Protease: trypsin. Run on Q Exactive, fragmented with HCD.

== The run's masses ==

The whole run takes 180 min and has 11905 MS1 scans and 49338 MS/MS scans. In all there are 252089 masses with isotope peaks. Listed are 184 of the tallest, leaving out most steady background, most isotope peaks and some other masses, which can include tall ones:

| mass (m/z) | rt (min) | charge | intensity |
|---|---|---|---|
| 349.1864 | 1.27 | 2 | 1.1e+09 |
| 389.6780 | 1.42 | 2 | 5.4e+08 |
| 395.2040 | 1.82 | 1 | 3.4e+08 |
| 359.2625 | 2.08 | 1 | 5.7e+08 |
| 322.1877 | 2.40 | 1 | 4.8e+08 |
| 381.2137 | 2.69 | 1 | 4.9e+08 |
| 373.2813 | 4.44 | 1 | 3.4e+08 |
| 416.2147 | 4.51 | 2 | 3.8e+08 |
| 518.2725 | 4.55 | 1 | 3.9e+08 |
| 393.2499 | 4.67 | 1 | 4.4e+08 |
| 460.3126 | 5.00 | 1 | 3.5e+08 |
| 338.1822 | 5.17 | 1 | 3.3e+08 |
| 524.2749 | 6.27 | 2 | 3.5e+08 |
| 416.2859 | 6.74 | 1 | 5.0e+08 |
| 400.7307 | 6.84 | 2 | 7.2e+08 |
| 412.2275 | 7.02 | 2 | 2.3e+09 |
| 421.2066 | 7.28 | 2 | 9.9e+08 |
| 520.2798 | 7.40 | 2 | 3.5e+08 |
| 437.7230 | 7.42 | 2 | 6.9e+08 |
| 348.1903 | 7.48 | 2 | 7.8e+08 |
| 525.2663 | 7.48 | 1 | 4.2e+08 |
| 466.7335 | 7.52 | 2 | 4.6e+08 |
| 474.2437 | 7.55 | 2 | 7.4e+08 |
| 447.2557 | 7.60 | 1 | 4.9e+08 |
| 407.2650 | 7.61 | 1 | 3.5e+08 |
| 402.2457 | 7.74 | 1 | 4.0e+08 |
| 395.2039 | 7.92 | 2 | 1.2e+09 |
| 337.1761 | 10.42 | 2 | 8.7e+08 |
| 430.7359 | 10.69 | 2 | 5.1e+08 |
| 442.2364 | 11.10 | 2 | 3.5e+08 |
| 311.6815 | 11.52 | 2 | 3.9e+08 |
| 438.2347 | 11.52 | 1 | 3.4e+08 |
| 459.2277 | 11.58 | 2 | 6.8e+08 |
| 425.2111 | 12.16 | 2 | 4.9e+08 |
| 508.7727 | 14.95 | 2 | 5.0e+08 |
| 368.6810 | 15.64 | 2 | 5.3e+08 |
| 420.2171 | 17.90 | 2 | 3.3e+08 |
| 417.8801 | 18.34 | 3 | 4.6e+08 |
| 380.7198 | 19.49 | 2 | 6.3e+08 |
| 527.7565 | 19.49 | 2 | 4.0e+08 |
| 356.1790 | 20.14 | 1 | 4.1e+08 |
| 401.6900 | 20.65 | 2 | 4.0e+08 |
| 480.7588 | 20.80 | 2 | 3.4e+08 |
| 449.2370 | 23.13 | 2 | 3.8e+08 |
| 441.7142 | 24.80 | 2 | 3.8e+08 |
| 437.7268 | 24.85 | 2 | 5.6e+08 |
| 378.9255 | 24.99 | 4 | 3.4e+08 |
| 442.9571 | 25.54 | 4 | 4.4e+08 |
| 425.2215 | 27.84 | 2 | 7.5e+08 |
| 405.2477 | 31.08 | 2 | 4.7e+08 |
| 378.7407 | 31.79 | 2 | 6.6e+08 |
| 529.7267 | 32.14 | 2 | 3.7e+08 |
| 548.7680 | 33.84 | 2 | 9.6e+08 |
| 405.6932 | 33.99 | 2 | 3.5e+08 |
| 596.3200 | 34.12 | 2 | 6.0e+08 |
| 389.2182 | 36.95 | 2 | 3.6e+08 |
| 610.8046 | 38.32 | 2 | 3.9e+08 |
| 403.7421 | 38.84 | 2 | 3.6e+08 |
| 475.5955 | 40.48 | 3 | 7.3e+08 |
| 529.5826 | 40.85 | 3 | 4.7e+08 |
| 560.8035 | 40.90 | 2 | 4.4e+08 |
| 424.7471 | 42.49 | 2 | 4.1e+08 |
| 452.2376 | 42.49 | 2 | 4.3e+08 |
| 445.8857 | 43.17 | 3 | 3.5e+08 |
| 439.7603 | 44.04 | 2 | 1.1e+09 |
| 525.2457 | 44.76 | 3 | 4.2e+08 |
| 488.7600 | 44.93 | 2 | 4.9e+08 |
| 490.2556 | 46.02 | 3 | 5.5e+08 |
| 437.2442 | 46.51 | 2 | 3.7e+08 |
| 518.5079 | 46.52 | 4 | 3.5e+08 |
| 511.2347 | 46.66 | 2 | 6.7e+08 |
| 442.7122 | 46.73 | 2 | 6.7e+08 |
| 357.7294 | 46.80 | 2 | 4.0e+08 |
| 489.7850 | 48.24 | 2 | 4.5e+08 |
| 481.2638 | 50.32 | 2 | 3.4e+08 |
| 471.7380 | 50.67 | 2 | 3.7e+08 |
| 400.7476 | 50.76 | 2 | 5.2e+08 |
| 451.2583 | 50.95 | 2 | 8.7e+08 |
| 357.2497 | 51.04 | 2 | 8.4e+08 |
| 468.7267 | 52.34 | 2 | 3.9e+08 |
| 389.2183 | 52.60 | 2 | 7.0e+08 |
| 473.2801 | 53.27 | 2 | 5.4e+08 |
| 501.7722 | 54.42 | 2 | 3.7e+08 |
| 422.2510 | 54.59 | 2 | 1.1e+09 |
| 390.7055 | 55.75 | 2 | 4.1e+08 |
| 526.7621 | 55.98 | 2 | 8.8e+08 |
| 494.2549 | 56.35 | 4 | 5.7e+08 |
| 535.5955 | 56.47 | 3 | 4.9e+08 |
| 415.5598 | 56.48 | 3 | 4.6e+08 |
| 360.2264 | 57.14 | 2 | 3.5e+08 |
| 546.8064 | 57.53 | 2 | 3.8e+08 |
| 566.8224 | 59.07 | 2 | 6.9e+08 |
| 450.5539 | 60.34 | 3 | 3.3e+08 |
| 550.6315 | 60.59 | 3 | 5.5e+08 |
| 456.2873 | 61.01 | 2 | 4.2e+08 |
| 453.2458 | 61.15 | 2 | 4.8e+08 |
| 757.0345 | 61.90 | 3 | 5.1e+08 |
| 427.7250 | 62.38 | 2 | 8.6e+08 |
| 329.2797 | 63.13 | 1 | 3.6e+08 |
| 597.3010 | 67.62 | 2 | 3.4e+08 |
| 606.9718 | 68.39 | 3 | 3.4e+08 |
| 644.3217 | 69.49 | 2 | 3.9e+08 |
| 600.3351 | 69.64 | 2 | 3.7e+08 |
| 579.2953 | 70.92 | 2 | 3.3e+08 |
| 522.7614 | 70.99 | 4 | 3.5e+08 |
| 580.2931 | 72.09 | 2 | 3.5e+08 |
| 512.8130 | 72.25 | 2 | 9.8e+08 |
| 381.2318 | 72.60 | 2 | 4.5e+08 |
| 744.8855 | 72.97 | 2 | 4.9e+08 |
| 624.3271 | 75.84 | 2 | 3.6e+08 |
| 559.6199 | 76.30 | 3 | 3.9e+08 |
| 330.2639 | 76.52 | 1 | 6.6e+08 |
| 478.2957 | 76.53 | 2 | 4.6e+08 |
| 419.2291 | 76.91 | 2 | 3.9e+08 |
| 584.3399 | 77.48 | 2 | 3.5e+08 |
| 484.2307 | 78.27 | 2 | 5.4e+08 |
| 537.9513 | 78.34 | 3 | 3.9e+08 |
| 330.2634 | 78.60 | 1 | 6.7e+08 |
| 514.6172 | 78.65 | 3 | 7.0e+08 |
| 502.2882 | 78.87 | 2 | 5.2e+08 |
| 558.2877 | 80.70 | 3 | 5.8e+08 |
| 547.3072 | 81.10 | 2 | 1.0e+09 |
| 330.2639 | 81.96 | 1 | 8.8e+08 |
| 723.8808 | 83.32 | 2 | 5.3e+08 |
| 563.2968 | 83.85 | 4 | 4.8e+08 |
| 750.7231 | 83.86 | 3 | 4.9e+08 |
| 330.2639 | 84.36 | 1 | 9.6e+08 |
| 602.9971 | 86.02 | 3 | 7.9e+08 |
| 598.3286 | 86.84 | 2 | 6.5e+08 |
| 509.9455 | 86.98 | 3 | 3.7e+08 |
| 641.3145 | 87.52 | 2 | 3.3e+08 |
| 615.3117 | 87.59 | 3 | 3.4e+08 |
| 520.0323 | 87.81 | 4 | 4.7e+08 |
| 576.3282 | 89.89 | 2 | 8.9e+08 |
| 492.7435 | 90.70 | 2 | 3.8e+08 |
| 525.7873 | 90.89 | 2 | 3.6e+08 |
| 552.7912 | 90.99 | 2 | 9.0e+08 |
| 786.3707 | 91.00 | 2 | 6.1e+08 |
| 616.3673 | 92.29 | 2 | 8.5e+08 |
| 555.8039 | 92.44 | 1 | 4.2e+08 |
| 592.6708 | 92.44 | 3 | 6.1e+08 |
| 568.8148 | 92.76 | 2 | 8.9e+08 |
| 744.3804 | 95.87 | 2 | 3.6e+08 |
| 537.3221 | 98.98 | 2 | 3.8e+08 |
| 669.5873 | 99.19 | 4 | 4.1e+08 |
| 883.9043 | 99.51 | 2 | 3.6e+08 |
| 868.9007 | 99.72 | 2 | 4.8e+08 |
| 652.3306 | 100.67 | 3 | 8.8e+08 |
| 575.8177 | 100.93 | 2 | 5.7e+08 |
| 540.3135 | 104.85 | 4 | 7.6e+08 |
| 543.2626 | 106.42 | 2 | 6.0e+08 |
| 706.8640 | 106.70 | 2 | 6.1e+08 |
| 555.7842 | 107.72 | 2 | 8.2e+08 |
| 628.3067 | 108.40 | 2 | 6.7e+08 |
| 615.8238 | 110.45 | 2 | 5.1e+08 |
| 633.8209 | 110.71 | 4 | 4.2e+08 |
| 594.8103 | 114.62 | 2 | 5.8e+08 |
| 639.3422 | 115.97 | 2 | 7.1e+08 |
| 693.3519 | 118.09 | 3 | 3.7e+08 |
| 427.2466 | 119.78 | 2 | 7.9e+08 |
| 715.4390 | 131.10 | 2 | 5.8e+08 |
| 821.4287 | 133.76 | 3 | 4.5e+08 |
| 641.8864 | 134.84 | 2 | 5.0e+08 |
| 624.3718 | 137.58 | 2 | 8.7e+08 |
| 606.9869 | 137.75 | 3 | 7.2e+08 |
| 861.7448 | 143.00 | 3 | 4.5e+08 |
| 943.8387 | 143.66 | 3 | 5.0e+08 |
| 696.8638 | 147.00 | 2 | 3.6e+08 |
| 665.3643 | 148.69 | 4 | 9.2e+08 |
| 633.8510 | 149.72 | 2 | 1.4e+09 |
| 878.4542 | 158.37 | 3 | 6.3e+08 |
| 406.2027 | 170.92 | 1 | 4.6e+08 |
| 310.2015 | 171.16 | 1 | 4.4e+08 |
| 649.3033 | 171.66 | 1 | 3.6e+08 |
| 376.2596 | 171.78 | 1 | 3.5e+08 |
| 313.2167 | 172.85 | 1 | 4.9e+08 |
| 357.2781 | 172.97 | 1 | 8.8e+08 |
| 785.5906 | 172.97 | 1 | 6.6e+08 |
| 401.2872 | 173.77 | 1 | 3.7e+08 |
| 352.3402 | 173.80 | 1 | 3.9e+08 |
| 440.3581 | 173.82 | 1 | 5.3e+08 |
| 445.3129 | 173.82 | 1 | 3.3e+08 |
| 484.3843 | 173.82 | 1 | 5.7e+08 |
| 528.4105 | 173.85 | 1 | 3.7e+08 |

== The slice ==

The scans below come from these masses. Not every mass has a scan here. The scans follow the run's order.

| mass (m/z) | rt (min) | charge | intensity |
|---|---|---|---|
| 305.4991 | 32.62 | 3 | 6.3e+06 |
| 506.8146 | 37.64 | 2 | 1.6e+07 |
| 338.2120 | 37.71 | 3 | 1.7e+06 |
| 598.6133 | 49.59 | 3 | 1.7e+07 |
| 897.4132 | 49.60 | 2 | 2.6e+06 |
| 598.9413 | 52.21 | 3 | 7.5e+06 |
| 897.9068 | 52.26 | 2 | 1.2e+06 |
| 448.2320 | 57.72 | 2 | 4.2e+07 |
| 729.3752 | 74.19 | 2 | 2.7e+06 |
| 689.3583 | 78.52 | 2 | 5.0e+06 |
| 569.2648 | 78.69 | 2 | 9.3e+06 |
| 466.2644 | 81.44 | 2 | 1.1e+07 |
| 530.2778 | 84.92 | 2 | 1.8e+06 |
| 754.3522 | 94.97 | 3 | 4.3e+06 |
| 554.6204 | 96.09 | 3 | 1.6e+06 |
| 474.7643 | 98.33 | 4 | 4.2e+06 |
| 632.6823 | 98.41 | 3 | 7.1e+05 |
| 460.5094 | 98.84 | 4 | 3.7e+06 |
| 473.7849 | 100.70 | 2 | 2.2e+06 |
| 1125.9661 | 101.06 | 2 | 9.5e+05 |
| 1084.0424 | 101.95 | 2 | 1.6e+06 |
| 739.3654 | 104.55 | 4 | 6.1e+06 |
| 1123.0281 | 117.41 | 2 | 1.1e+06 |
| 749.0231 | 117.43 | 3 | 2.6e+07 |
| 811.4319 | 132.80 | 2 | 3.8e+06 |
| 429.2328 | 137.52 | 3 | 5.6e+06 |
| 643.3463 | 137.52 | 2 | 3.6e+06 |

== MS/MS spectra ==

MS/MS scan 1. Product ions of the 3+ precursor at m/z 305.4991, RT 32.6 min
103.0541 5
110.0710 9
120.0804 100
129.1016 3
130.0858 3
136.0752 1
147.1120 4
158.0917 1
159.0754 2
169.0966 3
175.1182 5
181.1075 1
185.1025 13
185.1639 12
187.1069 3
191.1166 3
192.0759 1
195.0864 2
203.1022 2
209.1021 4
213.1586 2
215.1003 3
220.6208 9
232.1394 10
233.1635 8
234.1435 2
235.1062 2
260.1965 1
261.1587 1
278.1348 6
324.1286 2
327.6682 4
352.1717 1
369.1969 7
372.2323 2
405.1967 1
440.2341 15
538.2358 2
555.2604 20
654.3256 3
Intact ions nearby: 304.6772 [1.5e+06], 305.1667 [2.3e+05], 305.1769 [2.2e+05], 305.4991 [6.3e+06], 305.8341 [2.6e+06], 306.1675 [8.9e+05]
Potential peptides:
#1 FLVDAHGR, confident, 99%
Ion assignments: imm(H) at 110.07, imm(F) at 120.08, y1-NH3 at 158.09, y1 at 175.12, int. AH-CO at 181.11, y3²⁺ at 185.10, int. LV-CO at 185.16, int. VD-CO at 187.11, int. HG at 195.09, int. AH at 209.10, int. LV at 213.16, int. VD at 215.10, y4²⁺ at 220.62, y2 at 232.14, a2 at 233.16, b2 at 261.16, y5²⁺ at 278.13, int. DAH at 324.13, y6²⁺ at 327.67, y3-NH3 at 352.17, y3 at 369.20, y4 at 440.23, y5-NH3 at 538.24, y5 at 555.26, y6 at 654.33

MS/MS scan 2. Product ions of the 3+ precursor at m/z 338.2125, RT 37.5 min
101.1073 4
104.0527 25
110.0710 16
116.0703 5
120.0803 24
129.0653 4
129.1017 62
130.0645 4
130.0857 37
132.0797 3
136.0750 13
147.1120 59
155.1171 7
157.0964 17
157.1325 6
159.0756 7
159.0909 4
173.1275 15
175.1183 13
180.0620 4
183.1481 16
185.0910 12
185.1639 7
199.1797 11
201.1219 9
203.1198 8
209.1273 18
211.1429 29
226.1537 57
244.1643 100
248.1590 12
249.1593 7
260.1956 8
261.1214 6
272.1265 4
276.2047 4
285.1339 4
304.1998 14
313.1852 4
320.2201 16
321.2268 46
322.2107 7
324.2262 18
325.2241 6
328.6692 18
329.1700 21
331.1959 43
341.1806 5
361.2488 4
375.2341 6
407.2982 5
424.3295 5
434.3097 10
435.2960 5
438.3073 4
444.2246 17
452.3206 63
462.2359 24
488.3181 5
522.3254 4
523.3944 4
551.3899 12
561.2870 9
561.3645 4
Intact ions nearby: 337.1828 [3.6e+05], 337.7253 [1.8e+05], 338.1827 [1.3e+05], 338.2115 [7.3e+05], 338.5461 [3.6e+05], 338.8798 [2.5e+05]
Potential peptides:
#1 KPLIVMSPK, confident, 99%
Ion assignments: a1 at 101.11, imm(M) at 104.05, y1-H2O at 129.10, y1-NH3 at 130.09, y1 at 147.11, y3-H2O²⁺ at 157.10, int. PL-CO at 183.15, int. SP at 185.09, b2-NH3 at 209.13, int. PL at 211.14, b2 at 226.15, y2 at 244.16, y3-H2O at 313.19, b3-H2O at 321.23, b3-NH3 at 322.21, int. PLI at 324.23, y3 at 331.20, a4 at 424.33, b4-H2O at 434.31, b4-NH3 at 435.30, y4-H2O at 444.22, b4 at 452.32, y4 at 462.24, a5 at 523.39, b5 at 551.39

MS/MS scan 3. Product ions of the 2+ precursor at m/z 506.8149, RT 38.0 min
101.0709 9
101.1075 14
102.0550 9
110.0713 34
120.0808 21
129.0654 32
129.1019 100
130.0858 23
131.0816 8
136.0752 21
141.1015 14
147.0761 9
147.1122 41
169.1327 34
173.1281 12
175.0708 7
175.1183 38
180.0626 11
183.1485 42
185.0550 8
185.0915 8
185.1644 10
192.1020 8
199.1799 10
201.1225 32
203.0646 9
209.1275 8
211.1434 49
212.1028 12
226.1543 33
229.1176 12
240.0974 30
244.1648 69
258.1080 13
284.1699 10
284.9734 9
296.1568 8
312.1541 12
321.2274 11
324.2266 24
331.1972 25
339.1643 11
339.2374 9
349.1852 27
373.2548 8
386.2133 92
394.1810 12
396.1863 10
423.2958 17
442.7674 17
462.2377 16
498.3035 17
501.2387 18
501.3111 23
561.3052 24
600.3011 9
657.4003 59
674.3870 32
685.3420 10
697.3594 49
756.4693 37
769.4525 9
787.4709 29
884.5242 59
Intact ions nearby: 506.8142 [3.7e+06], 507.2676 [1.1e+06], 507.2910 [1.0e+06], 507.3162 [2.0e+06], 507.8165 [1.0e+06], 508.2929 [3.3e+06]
Same neutral mass as scan 2, in a different charge state. The peaks in common include that scan's b2, y1, y2, y3 and y4.
Potential peptides:
#1 KPLIVMSPK, confident, 99%
Ion assignments: a1 at 101.11, y1-H2O at 129.10, y1-NH3 at 130.09, y1 at 147.11, b2-NH3 at 209.13, b2 at 226.15, y2 at 244.16, b3-H2O at 321.23, int. PLI at 324.23, y3 at 331.20, b3 at 339.24, int. PLIV at 423.30, y8²⁺ at 442.77, y4 at 462.24, precursor-NH3²⁺ at 498.30, y5 at 561.31, y6 at 674.39, y7 at 787.47, y8 at 884.52

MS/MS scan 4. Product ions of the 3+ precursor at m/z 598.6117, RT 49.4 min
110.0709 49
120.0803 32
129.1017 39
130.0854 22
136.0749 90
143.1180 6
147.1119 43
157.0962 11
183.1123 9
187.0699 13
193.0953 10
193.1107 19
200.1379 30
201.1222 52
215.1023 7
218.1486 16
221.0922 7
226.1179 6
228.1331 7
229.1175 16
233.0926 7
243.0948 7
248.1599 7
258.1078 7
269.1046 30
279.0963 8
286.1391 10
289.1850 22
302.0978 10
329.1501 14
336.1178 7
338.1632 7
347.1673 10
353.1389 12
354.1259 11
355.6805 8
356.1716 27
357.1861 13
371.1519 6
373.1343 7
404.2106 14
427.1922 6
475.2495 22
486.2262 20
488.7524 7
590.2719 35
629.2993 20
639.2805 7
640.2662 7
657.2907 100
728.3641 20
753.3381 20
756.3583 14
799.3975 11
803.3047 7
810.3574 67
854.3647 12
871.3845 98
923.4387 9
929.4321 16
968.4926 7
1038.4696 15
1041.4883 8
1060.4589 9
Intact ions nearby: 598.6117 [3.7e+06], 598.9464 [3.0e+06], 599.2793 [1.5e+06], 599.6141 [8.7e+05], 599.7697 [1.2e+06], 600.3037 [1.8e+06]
Potential peptides:
#1 RAEENGVDLGYDADAAK, confident, 99%
Ion assignments: y1-H2O at 129.10, y1-NH3 at 130.09, imm(Y) at 136.07, y1 at 147.11, int. GV at 157.10, int. DA at 187.07, int. GY-CO at 193.10, y2-H2O at 200.14, y2-NH3 at 201.12, int. VD at 215.10, y2 at 218.15, int. GY at 221.09, int. DL at 229.12, int. ADA at 258.11, int. YD at 279.10, int. DLG at 286.14, y3 at 289.19, int. DAD at 302.10, b6²⁺ at 329.15, int. GYD at 336.12, b3 at 357.19, int. EEN at 373.13, y4 at 404.21, b8-H2O²⁺ at 427.19, y5 at 475.25, b4 at 486.23, y6 at 590.27, a6 at 629.30, b6-H2O at 639.28, b6-NH3 at 640.27, b6 at 657.29, a7 at 728.36, y7 at 753.34, b7 at 756.36, y8 at 810.36, b8-NH3 at 854.36, b8 at 871.38, y9 at 923.44, y10 at 1038.47, b10 at 1041.49

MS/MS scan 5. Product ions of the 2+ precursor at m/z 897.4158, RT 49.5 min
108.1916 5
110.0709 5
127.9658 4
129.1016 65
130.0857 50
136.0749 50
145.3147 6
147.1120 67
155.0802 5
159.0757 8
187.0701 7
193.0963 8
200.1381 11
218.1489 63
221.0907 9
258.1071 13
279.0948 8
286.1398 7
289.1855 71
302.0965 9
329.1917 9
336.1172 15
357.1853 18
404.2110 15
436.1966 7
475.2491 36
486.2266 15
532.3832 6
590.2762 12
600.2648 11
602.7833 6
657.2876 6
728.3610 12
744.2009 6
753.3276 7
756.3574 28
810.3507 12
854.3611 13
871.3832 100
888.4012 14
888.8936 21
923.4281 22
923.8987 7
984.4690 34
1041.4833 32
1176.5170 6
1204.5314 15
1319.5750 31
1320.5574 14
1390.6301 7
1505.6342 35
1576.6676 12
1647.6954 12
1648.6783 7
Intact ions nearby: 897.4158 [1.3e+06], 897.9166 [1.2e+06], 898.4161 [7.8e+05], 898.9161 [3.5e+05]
The same neutral mass as scan 4, in a different charge state and at about the same time. The peaks in common include scan 4's y2, y3, y4, y5, y6, y7, y8 and y9.
Potential peptides:
#1 RAEENGVDLGYDADAAK, confident, 99%
Ion assignments: y1-H2O at 129.10, y1-NH3 at 130.09, imm(Y) at 136.07, y1 at 147.11, int. DA-CO at 159.08, int. DA at 187.07, int. GY-CO at 193.10, y2-H2O at 200.14, y2 at 218.15, int. GY at 221.09, int. ADA at 258.11, int. YD at 279.09, int. DLG at 286.14, y3 at 289.19, int. DAD at 302.10, a3 at 329.19, int. GYD at 336.12, b3 at 357.19, y4 at 404.21, b8²⁺ at 436.20, y5 at 475.25, b4 at 486.23, y6 at 590.28, b5 at 600.26, b11²⁺ at 602.78, b6 at 657.29, a7 at 728.36, y7 at 753.33, b7 at 756.36, y8 at 810.35, b8-NH3 at 854.36, b8 at 871.38, precursor-H2O²⁺ at 888.40, precursor-NH3²⁺ at 888.89, y9 at 923.43, b9 at 984.47, b10 at 1041.48, b11 at 1204.53, b12 at 1319.58, b13 at 1390.63, b14 at 1505.63, b15 at 1576.67, b16 at 1647.70

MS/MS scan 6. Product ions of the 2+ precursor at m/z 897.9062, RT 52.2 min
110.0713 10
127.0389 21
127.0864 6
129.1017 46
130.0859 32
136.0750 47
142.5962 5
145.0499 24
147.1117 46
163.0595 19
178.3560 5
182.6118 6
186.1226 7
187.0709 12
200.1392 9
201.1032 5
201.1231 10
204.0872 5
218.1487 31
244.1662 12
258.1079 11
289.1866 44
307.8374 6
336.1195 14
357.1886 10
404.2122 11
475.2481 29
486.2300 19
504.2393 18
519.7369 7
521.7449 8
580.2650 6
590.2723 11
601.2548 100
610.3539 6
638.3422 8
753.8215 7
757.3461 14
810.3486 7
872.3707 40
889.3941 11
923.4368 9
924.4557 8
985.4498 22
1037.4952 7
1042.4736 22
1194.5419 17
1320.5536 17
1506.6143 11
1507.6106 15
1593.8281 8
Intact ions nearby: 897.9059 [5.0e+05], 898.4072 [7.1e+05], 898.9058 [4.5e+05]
Compared with scan 5, the neutral mass is about 0.98 Da heavier. The peaks in common include that scan's y1, y2, y3, y4, y5, y6, y8 and y9. Moved by the same mass: that scan's b5 to 601.25, b7 to 757.35, b8 to 872.37, b9 to 985.45, b10 to 1042.47.
Potential peptides:
#1 RAEEN(+0.98)GVDLGYDADAAK, confident, 99%
Ion assignments: y1-H2O at 129.10, y1-NH3 at 130.09, imm(Y) at 136.08, y1 at 147.11, int. DA at 187.07, y2-H2O at 200.14, y2-NH3 at 201.12, y2 at 218.15, int. ADA at 258.11, y3 at 289.19, int. GYD at 336.12, b3 at 357.19, y4 at 404.21, y5 at 475.25, b4 at 486.23, y10²⁺ at 519.74, b10²⁺ at 521.74, y6 at 590.27, b5 at 601.25, b14²⁺ at 753.82, b7 at 757.35, y8 at 810.35, b8 at 872.37, precursor-NH3²⁺ at 889.39, y9 at 923.44, b9 at 985.45, b10 at 1042.47, y12 at 1194.54, b12 at 1320.55, b14 at 1506.61, b14 isotope at 1507.61

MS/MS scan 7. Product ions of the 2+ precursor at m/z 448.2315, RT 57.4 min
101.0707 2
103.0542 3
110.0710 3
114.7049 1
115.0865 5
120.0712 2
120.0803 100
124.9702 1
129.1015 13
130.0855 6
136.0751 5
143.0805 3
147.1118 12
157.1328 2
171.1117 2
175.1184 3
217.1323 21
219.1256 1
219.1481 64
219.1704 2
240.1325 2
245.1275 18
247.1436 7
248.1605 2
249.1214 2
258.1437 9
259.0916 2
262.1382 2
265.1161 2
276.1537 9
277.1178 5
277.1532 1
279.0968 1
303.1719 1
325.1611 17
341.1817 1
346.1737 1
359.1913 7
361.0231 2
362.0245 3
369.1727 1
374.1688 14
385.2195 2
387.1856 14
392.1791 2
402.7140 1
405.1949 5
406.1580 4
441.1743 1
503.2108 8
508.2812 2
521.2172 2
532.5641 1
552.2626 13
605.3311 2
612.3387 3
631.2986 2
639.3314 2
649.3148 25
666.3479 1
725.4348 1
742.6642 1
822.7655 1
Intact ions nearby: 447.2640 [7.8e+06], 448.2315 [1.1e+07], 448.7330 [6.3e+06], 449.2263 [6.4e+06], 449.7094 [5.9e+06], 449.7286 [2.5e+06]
Potential peptides:
#1 FVPFEEK, probable, 85%
Ion assignments: imm(F) at 120.08, y1-H2O at 129.10, y1-NH3 at 130.09, y1 at 147.11, int. PF-CO at 217.13, a2 at 219.15, int. PF at 245.13, b2 at 247.14, int. FE-CO at 249.12, y2-H2O at 258.14, int. EE at 259.09, y2 at 276.15, int. FE at 277.12, y5²⁺ at 325.16, int. PFE at 374.17, y3-H2O at 387.19, y3 at 405.19, int. FEE at 406.16, int. PFEE at 503.21, y4 at 552.26, y5-H2O at 631.30, y5 at 649.31

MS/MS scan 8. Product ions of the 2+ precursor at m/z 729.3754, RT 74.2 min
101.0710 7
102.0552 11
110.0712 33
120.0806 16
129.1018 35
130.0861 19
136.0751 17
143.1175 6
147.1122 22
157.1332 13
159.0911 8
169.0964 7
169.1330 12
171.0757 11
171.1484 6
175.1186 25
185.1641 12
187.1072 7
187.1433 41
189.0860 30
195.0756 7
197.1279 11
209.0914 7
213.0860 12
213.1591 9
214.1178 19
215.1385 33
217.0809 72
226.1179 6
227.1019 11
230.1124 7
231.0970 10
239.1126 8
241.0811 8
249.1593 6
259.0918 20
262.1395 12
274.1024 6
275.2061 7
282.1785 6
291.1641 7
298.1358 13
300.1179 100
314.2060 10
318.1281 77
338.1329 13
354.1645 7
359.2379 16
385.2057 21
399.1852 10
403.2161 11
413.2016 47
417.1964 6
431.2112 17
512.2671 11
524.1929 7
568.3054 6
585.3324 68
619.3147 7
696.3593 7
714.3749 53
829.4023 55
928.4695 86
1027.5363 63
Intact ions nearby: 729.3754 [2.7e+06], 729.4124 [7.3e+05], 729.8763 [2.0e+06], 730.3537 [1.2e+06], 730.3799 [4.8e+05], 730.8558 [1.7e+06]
Potential peptides:
#1 SETIVVDEPEAIR, confident, 99%
Ion assignments: imm(E) at 102.06, y1 at 175.12, int. IV-CO at 185.16, int. TI-CO at 187.14, a2 at 189.09, int. TI-H2O at 197.13, int. EP-H2O at 209.09, int. ET-H2O at 213.09, int. IV at 213.16, int. TI at 215.14, b2 at 217.08, int. EP at 227.10, int. ET at 231.10, int. PEA at 298.14, b3-H2O at 300.12, int. TIV at 314.21, b3 at 318.13, y3 at 359.24, a4 at 403.22, b4-H2O at 413.20, b4 at 431.21, b5-H2O at 512.27, y5-NH3 at 568.31, y5 at 585.33, y6-H2O at 696.36, y6 at 714.37, y7 at 829.40, y8 at 928.47, y9 at 1027.54

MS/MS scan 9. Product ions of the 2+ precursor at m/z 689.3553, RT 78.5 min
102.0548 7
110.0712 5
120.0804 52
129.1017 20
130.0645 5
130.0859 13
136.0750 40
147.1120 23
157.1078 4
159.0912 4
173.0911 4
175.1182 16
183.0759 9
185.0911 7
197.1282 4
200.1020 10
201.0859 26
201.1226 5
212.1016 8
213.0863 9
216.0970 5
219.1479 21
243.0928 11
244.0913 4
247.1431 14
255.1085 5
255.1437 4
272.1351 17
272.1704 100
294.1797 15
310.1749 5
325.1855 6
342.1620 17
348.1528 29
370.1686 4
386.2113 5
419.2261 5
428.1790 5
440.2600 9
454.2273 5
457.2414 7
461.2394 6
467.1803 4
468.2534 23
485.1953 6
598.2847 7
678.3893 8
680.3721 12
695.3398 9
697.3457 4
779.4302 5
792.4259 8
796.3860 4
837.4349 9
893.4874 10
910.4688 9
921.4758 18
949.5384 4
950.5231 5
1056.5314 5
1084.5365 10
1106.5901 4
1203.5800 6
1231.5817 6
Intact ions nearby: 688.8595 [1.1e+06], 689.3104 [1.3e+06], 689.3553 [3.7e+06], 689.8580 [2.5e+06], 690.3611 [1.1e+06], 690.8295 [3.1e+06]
Potential peptides:
#1 DPNTGIVPVPDPR isolated at M+1, probable, 90%
Ion assignments: y1-H2O at 157.11, y1 at 175.12, a2 at 185.09, b2 at 213.09, y2-NH3 at 255.14, y2 at 272.17, int. PVP at 294.18, y3-NH3 at 370.17, b4 at 428.18, b5-H2O at 467.18, b5 at 485.20, b6 at 598.28, y6 at 680.37, b7 at 697.35, y7 at 779.43, b9 at 893.49, y9 at 949.54

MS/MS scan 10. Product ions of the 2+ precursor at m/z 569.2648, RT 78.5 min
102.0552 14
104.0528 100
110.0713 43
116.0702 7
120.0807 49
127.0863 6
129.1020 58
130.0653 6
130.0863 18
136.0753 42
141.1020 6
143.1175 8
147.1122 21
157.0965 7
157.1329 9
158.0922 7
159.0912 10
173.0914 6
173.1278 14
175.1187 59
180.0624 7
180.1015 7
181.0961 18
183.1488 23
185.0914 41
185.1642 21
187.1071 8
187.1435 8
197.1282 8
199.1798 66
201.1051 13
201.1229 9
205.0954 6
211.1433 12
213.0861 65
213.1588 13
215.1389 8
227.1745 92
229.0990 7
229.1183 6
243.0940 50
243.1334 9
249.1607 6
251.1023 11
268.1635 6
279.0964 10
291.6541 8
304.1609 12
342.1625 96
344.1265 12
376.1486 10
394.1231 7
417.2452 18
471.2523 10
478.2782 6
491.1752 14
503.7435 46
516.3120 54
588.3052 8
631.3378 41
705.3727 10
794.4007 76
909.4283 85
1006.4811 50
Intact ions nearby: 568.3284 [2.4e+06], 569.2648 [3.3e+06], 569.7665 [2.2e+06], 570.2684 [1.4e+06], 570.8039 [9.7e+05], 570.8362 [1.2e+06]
Potential peptides:
#1 MPDYDVLER, confident, 99%
Ion assignments: imm(E) at 102.06, imm(M) at 104.05, imm(Y) at 136.08, y1-NH3 at 158.09, y1 at 175.12, a2 at 201.11, b2 at 229.10, y2 at 304.16, b3 at 344.13, int. PDY at 376.15, int. DYD at 394.12, y3 at 417.25, int. PDYD at 491.18, y8²⁺ at 503.74, y4 at 516.31, y5 at 631.34, y6 at 794.40, y7 at 909.43, y8 at 1006.48

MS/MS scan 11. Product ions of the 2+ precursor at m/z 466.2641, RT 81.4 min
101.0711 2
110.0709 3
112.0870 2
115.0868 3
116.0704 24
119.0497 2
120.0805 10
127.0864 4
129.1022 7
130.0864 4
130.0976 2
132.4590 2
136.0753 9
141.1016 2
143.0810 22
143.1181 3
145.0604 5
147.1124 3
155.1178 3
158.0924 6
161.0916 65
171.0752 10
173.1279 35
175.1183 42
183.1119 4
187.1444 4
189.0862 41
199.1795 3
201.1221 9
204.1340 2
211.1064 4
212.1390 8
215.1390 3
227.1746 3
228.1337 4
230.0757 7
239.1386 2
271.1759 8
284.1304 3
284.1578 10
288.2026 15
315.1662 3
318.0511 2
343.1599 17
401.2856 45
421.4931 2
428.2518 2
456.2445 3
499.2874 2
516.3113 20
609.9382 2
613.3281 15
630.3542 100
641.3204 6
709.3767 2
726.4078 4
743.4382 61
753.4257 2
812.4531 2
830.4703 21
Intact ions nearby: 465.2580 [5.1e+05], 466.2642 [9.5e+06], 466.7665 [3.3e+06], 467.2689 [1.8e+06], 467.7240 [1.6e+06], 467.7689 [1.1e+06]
Potential peptides:
#1 TSINDLLR, probable, 95%
Ion assignments: imm(R-NH3) at 112.09, y1-NH3 at 158.09, a2 at 161.09, b2-H2O at 171.08, int. SI-CO at 173.13, y1 at 175.12, int. SI-H2O at 183.11, b2 at 189.09, int. LL-CO at 199.18, int. SI at 201.12, int. LL at 227.17, int. IN at 228.13, int. ND at 230.08, y2-NH3 at 271.18, b3-H2O at 284.16, y2 at 288.20, int. SIN at 315.17, int. IND at 343.16, y3 at 401.29, int. INDL at 456.24, y4-NH3 at 499.29, y4 at 516.31, y5-NH3 at 613.33, y5 at 630.35, y6-NH3 at 726.41, y6 at 743.44, y7-H2O at 812.45, y7 at 830.47

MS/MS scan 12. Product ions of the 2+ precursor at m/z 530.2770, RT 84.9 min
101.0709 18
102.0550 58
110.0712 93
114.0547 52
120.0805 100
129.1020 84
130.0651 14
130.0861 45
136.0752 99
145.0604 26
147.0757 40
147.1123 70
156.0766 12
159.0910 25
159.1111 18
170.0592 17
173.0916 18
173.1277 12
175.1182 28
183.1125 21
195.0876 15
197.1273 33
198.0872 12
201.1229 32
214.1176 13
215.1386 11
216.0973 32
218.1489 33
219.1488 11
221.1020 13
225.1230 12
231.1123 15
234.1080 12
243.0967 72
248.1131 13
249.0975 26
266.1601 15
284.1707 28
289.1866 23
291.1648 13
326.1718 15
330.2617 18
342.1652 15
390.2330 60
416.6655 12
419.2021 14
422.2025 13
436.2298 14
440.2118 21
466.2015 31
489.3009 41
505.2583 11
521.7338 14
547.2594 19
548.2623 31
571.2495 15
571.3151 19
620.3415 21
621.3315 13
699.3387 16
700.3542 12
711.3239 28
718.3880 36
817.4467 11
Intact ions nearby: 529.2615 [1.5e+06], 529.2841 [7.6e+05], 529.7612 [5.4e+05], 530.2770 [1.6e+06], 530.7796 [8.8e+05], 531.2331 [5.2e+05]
Potential peptides:
#1 (-17.03)-QLTNMVTAAK, confident, 99%
Ion assignments: imm(Q) at 101.07, y1-H2O at 129.10, y1-NH3 at 130.09, y1 at 147.11, a2 at 197.13, y2-NH3 at 201.12, y2 at 218.15, b2 at 225.12, y3 at 289.19, b3 at 326.17, y4 at 390.23, b4-H2O at 422.20, b4 at 440.21, y5 at 489.30, b5 at 571.25, y6 at 620.34

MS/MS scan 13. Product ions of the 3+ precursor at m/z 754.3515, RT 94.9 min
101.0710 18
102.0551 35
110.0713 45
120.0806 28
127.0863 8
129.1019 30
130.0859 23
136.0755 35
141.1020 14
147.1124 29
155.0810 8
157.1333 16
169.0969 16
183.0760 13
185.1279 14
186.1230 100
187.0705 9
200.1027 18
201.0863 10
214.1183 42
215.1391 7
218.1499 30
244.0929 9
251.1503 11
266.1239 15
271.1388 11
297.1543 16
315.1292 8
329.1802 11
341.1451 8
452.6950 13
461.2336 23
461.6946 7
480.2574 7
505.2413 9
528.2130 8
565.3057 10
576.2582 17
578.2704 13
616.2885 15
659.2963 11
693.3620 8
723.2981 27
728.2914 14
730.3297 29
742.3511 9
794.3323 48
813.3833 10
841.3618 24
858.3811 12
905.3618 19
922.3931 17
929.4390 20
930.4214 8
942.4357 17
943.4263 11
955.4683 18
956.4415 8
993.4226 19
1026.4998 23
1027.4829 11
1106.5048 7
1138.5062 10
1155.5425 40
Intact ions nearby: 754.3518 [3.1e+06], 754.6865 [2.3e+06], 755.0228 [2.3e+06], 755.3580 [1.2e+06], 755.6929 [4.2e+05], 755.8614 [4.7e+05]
Potential peptides:
#1 NVTIHQFDAELAQAM(+15.99)DNEAK, confident, 99%
Ion assignments: imm(Q) at 101.07, imm(E) at 102.06, imm(H) at 110.07, imm(F) at 120.08, y1-H2O at 129.10, y1-NH3 at 130.09, y1 at 147.11, int. LA-CO at 157.13, int. AE-H2O at 183.08, int. LA at 185.13, a2 at 186.12, int. DA at 187.07, int. AQ at 200.10, int. AE at 201.09, b2 at 214.12, int. TI at 215.14, y2 at 218.15, int. NE at 244.09, int. IH at 251.15, int. HQ at 266.12, int. AQA at 271.14, b3-H2O at 297.15, int. NEA at 315.13, y3-H2O at 329.18, y8-H2O²⁺ at 452.70, y4 at 461.23, y8²⁺ at 461.69, int. TIHQ at 480.26, b9-NH3²⁺ at 505.24, b5 at 565.31, y5 at 576.26, b10²⁺ at 578.27, y6-CH4SO at 659.30, b6 at 693.36, y6 at 723.30, y7-CH4SO at 730.33, y7 at 794.33, y8-NH3 at 905.36, y8 at 922.39, b8 at 955.47, y9 at 993.42, b9 at 1026.50, y10 at 1106.50, b10-NH3 at 1138.51, b10 at 1155.54

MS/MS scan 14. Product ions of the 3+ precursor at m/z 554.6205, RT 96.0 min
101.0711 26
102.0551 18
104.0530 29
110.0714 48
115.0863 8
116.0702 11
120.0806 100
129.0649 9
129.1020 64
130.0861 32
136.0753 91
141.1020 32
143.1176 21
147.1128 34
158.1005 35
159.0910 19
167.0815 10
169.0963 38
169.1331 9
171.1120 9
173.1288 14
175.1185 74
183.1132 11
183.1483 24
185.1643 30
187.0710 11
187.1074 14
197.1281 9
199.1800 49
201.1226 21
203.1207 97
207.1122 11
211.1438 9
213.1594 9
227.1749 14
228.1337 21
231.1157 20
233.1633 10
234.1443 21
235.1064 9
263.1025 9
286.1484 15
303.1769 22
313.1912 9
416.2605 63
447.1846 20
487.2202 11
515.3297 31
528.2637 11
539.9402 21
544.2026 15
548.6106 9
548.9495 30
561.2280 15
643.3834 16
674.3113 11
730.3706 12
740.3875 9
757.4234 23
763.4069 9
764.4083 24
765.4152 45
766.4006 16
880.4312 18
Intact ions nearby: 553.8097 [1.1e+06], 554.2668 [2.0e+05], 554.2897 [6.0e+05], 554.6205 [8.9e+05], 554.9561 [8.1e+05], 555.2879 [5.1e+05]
Potential peptides:
#1 MVPAYDNLNQVIQR isolated at M+1, confident, 98%
Ion assignments: imm(Q) at 101.07, imm(M) at 104.05, imm(Y) at 136.08, y1 at 175.12, a2 at 203.12, b2 at 231.12, y2-NH3 at 286.15, y2 at 303.18, y3 at 416.26, int. PAYD at 447.18, y4 at 515.33, precursor-NH3³⁺ at 548.61, precursor-NH3³⁺ isotope at 548.95, int. PAYDN at 561.23, y5 at 643.38, int. PAYDNL at 674.31, y6 at 757.42

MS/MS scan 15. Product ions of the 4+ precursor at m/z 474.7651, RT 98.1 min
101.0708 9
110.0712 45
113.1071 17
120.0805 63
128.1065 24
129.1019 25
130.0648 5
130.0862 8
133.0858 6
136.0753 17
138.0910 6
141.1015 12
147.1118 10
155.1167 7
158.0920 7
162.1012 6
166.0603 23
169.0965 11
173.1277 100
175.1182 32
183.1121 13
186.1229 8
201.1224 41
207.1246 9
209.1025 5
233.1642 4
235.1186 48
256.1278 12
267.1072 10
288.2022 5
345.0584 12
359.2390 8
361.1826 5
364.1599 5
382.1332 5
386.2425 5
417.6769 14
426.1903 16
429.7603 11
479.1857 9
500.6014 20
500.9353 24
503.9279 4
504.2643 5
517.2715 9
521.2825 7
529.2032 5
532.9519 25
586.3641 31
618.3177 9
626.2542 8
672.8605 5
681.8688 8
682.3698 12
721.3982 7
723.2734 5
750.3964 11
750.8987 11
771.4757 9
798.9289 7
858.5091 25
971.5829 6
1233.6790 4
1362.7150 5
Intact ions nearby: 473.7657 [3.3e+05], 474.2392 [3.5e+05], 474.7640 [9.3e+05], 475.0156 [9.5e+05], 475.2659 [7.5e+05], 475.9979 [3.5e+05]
Potential peptides:
#1 VTVPHEDFISK(+57.02)LNAIR, probable, 90%
Ion assignments: imm(H) at 110.07, imm(F) at 120.08, y1-NH3 at 158.09, a2 at 173.13, y1 at 175.12, b2-H2O at 183.11, b2 at 201.12, int. PH-CO at 207.12, int. PH at 235.12, int. HE at 267.11, y2 at 288.20, y3 at 359.24, int. PHE at 364.16, int. HED at 382.13, y6²⁺ at 386.24, y7²⁺ at 429.76, int. PHED at 479.19, y12³⁺ at 500.60, y12³⁺ isotope at 500.94, int. HEDF at 529.20, y13³⁺ at 532.95, y5 at 586.36, int. PHEDF at 626.25, y11-H2O²⁺ at 672.86, y11²⁺ at 681.87, y11²⁺ isotope at 682.37, y12²⁺ at 750.40, y12²⁺ isotope at 750.90, y6 at 771.48, y13²⁺ at 798.93, y7 at 858.51, y8 at 971.58, y10 at 1233.68, y11 at 1362.72

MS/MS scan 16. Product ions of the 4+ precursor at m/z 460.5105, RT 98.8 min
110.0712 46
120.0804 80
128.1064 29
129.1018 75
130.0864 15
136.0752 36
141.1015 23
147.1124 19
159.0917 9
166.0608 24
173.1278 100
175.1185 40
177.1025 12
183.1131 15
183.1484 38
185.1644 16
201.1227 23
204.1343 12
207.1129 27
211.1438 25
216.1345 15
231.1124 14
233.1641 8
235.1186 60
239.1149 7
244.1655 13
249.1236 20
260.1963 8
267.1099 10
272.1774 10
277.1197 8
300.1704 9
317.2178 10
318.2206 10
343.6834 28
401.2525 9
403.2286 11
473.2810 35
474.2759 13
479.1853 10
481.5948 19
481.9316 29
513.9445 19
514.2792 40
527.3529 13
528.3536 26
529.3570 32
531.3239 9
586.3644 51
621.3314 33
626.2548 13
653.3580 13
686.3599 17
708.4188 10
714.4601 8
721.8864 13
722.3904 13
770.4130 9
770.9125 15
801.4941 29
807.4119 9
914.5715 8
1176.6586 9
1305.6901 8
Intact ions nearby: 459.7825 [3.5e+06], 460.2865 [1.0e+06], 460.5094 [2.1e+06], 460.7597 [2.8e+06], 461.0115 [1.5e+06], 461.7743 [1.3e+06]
Compared with scan 15, the neutral mass is about 57.02 Da lighter. Recurring here: that scan's b2, y1 and y5. Shifted by that mass, divided by the ion's charge: that scan's y6 to 714.46, y7 to 801.49, y7²⁺ to 401.25, y8 to 914.57, y10 to 1176.66.
Potential peptides:
#1 VTVPHEDFISKLNAIR, confident, 99%
Ion assignments: imm(H) at 110.07, imm(F) at 120.08, a2 at 173.13, y1 at 175.12, b2-H2O at 183.11, b2 at 201.12, y7²⁺ at 401.25, y4 at 473.28, int. PHED at 479.19, y12³⁺ at 481.59, y12³⁺ isotope at 481.93, y13³⁺ at 513.94, y9²⁺ at 531.32, y5 at 586.36, int. PHEDF at 626.25, y11²⁺ at 653.36, y6 at 714.46, y12²⁺ at 721.89, y12²⁺ isotope at 722.39, y13²⁺ at 770.41, y13²⁺ isotope at 770.91, y7 at 801.49, y8 at 914.57, y10 at 1176.66

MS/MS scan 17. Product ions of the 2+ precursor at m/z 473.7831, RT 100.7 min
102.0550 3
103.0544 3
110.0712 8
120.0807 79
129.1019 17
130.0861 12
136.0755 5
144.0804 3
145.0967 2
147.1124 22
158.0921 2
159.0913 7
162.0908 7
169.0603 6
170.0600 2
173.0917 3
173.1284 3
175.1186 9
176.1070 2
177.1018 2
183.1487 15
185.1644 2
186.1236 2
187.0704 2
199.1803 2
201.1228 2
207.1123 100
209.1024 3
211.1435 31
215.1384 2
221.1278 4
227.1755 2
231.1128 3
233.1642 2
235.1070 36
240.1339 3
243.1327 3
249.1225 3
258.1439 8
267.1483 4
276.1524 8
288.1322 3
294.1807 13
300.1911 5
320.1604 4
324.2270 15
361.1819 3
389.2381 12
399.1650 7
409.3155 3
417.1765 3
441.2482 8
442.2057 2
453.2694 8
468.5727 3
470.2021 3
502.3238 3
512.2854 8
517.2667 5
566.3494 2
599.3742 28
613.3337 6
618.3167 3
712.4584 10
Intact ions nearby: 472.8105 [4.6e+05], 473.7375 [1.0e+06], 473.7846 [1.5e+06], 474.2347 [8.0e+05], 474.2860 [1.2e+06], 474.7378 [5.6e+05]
Potential peptides:
#1 SFLPLIEK, probable, 95%
Ion assignments: imm(E) at 102.06, imm(F) at 120.08, y1-H2O at 129.10, y1-NH3 at 130.09, y1 at 147.11, int. LP-CO at 183.15, int. LI-CO at 199.18, a2 at 207.11, int. LP at 211.14, int. IE-CO at 215.14, int. LI at 227.18, b2 at 235.11, int. IE at 243.13, y2-H2O at 258.14, y2 at 276.15, y5²⁺ at 300.19, int. LPL at 324.23, y3 at 389.24, int. PLIE at 453.27, y4 at 502.32, y5 at 599.37, y6 at 712.46

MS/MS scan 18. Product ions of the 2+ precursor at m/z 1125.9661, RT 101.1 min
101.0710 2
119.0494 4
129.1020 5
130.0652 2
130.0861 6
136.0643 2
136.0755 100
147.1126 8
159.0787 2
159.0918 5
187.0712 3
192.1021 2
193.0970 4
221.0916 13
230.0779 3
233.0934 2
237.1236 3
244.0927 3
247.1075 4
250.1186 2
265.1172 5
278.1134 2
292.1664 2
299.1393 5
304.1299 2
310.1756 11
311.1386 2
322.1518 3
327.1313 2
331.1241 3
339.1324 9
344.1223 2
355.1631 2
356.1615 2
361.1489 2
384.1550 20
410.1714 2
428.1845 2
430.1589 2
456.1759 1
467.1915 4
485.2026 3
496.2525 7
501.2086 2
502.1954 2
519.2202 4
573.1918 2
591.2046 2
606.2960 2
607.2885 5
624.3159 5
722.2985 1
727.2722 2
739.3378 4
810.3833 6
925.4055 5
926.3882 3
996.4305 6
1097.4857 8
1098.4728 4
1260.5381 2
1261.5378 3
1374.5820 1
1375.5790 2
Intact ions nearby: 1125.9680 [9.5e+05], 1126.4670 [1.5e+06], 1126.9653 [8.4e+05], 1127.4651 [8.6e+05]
Potential peptides:
#1 YGYYTNDNYTADADQWYK, probable, 95%
Ion assignments: imm(Q) at 101.07, y1-H2O at 129.10, y1-NH3 at 130.09, imm(Y) at 136.08, y1 at 147.11, imm(W) at 159.09, int. AD at 187.07, a2 at 193.10, b2 at 221.09, int. ND at 230.08, int. YT-CO at 237.12, int. DQ at 244.09, int. YT-H2O at 247.11, int. NY-CO at 250.12, int. YT at 265.12, int. NY at 278.11, y2-H2O at 292.17, int. YY-CO at 299.14, y2 at 310.18, int. YY at 327.13, int. TND at 331.12, int. NDN at 344.12, a3 at 356.16, b3 at 384.16, int. DADQ at 430.16, int. GYYT at 485.20, y3 at 496.25, int. ADQW at 501.21, y4-NH3 at 607.29, y4 at 624.32, y5 at 739.34, y6 at 810.38, y7 at 925.41, y8 at 996.43, y9 at 1097.49, y10 at 1260.54, y10 isotope at 1261.54, y11 at 1374.58, y11 isotope at 1375.58

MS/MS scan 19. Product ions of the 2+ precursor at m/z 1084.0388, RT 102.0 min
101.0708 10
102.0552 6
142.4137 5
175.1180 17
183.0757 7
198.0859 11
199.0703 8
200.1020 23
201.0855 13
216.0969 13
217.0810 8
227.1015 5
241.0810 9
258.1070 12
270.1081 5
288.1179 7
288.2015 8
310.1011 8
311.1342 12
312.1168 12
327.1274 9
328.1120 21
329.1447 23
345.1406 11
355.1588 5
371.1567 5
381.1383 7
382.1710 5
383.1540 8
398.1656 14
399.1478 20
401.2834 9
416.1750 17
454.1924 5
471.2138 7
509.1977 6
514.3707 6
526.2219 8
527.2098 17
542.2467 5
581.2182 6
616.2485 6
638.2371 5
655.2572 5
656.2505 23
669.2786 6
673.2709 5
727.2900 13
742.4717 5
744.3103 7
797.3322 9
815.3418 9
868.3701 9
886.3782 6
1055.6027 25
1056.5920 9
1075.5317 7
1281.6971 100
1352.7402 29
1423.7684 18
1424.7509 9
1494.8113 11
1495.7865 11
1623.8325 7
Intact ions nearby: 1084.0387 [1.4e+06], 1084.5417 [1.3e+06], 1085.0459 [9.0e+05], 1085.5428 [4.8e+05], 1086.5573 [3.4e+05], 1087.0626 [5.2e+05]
Potential peptides:
#1 QSEAQEAAAPEPSEEVLLLR, confident, 99%
Ion assignments: a1 at 101.07, imm(E) at 102.06, y1 at 175.12, int. EA-H2O at 183.08, b2-H2O at 198.09, b2-NH3 at 199.07, int. AQ at 200.10, int. EA at 201.09, b2 at 216.10, int. SE at 217.08, int. PE at 227.10, int. QE at 258.11, int. SEA-H2O at 270.11, int. SEA at 288.12, y2 at 288.20, int. EAQ-H2O at 311.13, b3-H2O at 327.13, b3-NH3 at 328.11, int. EAQ at 329.14, b3 at 345.14, b4-H2O at 398.17, b4-NH3 at 399.15, y3 at 401.28, b4 at 416.18, y4 at 514.37, b5-H2O at 526.22, b5-NH3 at 527.21, b6-H2O at 655.26, b6-NH3 at 656.25, b6 at 673.27, b7-NH3 at 727.29, y6 at 742.47, b7 at 744.31, b8-H2O at 797.33, b8 at 815.34, b9-H2O at 868.37, b9 at 886.38, y9 at 1055.60, precursor-NH3²⁺ at 1075.53, y11 at 1281.70, y12 at 1352.74, y13 at 1423.77, y14 at 1494.81, y15 at 1623.83

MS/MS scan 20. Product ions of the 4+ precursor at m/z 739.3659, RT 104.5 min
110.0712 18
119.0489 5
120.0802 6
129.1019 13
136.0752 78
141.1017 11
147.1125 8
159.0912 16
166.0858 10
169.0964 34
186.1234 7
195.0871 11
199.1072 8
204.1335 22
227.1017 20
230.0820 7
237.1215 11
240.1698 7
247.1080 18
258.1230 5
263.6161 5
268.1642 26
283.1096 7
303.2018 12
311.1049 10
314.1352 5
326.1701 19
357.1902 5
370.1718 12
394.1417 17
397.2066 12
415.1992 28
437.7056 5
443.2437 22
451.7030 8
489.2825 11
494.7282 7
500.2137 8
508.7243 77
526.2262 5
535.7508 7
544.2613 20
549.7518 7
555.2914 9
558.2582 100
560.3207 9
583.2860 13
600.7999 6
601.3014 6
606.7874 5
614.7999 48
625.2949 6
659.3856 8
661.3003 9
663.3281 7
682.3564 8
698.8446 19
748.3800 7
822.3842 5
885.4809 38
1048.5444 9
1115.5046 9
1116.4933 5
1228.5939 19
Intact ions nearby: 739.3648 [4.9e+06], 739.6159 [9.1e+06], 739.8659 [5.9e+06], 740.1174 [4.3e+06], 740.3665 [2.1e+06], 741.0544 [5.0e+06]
Potential peptides: unassigned

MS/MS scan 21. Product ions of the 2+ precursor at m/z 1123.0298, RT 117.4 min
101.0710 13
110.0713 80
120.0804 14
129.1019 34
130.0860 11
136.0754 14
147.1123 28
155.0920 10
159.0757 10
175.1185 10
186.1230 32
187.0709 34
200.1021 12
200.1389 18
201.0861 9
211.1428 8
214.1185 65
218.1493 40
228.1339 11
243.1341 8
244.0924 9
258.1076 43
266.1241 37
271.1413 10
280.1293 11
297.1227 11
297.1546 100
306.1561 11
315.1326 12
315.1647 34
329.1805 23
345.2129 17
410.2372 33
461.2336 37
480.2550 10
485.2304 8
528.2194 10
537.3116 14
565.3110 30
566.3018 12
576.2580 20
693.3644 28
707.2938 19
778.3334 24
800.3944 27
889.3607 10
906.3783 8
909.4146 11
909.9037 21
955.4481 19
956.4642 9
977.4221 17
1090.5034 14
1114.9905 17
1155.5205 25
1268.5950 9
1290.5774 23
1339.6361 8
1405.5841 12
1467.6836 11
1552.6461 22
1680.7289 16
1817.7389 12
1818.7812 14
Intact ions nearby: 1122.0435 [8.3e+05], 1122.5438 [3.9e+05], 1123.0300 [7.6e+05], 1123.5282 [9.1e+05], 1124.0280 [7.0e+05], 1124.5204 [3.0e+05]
Against scan 13, the neutral mass is about 15.99 Da lighter. Shared peaks include that scan's b5, b6, b8, b10, y1, y2, y4 and y5. Shifted by that mass: scan 13's y6 to 707.29, y7 to 778.33, y9 to 977.42, y10 to 1090.50.
Potential peptides:
#1 NVTIHQFDAELAQAMDNEAK, confident, 99%
Ion assignments: imm(Q) at 101.07, imm(H) at 110.07, imm(F) at 120.08, y1-H2O at 129.10, y1-NH3 at 130.09, y1 at 147.11, int. DA-CO at 159.08, a2 at 186.12, int. DA at 187.07, int. AQ at 200.10, y2-H2O at 200.14, int. AE at 201.09, b2 at 214.12, y2 at 218.15, int. EL at 243.13, int. NE at 244.09, int. HQ at 266.12, b3-H2O at 297.15, b3 at 315.16, y3-H2O at 329.18, b4-H2O at 410.24, y4 at 461.23, int. TIHQ at 480.26, int. HQFD at 528.22, a5 at 537.31, b5 at 565.31, y5 at 576.26, b6 at 693.36, y6 at 707.29, y7 at 778.33, y8-NH3 at 889.36, y8 at 906.38, y16²⁺ at 909.41, b8 at 955.45, y9 at 977.42, y10 at 1090.50, b10 at 1155.52, b11 at 1268.60, y12 at 1290.58, b12 at 1339.64, b13 at 1467.68, y15 at 1680.73

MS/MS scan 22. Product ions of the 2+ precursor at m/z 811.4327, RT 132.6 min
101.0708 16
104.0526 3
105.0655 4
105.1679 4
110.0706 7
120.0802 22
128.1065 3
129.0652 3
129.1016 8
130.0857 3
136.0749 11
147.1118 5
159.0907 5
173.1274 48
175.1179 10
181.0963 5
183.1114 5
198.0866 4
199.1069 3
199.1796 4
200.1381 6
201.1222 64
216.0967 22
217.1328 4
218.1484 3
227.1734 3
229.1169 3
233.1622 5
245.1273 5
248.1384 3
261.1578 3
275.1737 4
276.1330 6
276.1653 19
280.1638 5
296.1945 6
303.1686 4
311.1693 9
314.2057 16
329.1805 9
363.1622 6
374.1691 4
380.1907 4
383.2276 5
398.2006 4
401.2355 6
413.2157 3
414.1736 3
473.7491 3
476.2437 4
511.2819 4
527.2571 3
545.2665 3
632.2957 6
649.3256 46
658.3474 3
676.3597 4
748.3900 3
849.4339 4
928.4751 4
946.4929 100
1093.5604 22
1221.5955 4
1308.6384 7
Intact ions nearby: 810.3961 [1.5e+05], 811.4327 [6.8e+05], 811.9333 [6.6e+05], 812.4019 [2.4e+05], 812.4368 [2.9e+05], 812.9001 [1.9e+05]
Potential peptides:
#1 SILSQFPTVPFETR, confident, 99%
Ion assignments: imm(Q) at 101.07, imm(F) at 120.08, a2 at 173.13, y1 at 175.12, int. PT-H2O at 181.10, b2-H2O at 183.11, int. SQ-H2O at 198.09, int. PT at 199.11, int. IL-CO at 199.18, b2 at 201.12, int. SQ at 216.10, int. FP-CO at 217.13, int. IL at 227.17, int. FP at 245.13, int. QF-CO at 248.14, int. QF at 276.13, y2 at 276.17, b3-H2O at 296.19, int. LSQ-H2O at 311.17, b3 at 314.21, int. LSQ at 329.18, int. SQF at 363.16, int. PFE at 374.17, b4-H2O at 383.23, b4 at 401.24, y8²⁺ at 473.75, int. LSQF at 476.24, b5-H2O at 511.28, y5-NH3 at 632.30, y5 at 649.33, b6-H2O at 658.35, b6 at 676.36, y6 at 748.39, y7 at 849.43, y8-H2O at 928.48, y8 at 946.49, y9 at 1093.56, y11 at 1308.64

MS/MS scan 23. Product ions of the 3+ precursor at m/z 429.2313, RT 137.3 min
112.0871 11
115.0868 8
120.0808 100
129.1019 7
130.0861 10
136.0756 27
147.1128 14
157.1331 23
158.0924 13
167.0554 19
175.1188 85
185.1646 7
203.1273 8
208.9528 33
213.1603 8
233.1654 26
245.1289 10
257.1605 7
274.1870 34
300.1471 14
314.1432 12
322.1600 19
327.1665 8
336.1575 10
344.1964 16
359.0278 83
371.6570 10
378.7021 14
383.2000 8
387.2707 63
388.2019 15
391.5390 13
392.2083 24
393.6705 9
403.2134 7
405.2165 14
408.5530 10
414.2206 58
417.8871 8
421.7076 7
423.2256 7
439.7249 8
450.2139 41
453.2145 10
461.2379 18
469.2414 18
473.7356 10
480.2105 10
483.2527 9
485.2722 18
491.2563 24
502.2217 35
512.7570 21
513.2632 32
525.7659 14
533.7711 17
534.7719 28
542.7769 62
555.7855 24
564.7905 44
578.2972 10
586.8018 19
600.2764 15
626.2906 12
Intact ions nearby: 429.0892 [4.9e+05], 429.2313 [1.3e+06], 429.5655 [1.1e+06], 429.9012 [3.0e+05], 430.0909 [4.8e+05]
Potential peptides:
#1 LFGITTLDLVR and a calcium ion in place of two protons (+37.947 Da), position not fixed by the fragments, probable, 90%
Ion assignments: imm(R-NH3) at 112.09, imm(F) at 120.08, y1-NH3 at 158.09, y1 at 175.12, a2 at 233.17, y2-NH3 at 257.16, y2 at 274.19, y5²⁺ at 327.17, y3 at 387.27, y10³⁺ at 391.54, precursor-H2O³⁺ at 423.23, y9²⁺ at 513.26, y10²⁺ at 586.80

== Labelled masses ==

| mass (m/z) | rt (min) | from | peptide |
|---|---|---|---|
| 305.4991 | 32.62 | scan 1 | FLVDAHGR |
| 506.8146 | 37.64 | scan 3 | KPLIVMSPK |
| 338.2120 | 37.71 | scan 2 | KPLIVMSPK |
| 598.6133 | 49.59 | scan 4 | RAEENGVDLGYDADAAK |
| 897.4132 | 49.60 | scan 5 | RAEENGVDLGYDADAAK |
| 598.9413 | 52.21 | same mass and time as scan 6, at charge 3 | RAEEN(+0.98)GVDLGYDADAAK |
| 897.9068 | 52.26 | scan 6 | RAEEN(+0.98)GVDLGYDADAAK |
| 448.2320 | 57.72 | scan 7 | FVPFEEK |
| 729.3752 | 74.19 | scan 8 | SETIVVDEPEAIR |
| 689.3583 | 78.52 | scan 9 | DPNTGIVPVPDPR isolated at M+1 |
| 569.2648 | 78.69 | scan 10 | MPDYDVLER |
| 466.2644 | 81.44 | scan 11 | TSINDLLR |
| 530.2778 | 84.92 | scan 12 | (-17.03)-QLTNMVTAAK |
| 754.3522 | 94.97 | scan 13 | NVTIHQFDAELAQAM(+15.99)DNEAK |
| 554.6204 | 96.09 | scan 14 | MVPAYDNLNQVIQR isolated at M+1 |
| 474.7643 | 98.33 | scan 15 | VTVPHEDFISK(+57.02)LNAIR |
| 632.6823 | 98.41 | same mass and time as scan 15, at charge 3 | VTVPHEDFISK(+57.02)LNAIR |
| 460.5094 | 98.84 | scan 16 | VTVPHEDFISKLNAIR |
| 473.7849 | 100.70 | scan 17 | SFLPLIEK |
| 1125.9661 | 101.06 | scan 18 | YGYYTNDNYTADADQWYK |
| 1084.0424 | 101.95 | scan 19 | QSEAQEAAAPEPSEEVLLLR |
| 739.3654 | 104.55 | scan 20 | unknown |
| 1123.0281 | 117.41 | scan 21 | NVTIHQFDAELAQAMDNEAK |
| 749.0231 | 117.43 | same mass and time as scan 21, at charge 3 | NVTIHQFDAELAQAMDNEAK |
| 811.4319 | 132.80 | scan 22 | SILSQFPTVPFETR |
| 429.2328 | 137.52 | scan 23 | LFGITTLDLVR with a calcium ion in place of two protons (+37.947 Da) (unlocalised) |
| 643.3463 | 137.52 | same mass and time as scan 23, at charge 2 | LFGITTLDLVR, carrying a calcium ion in place of two protons (+37.947 Da) at an undetermined site |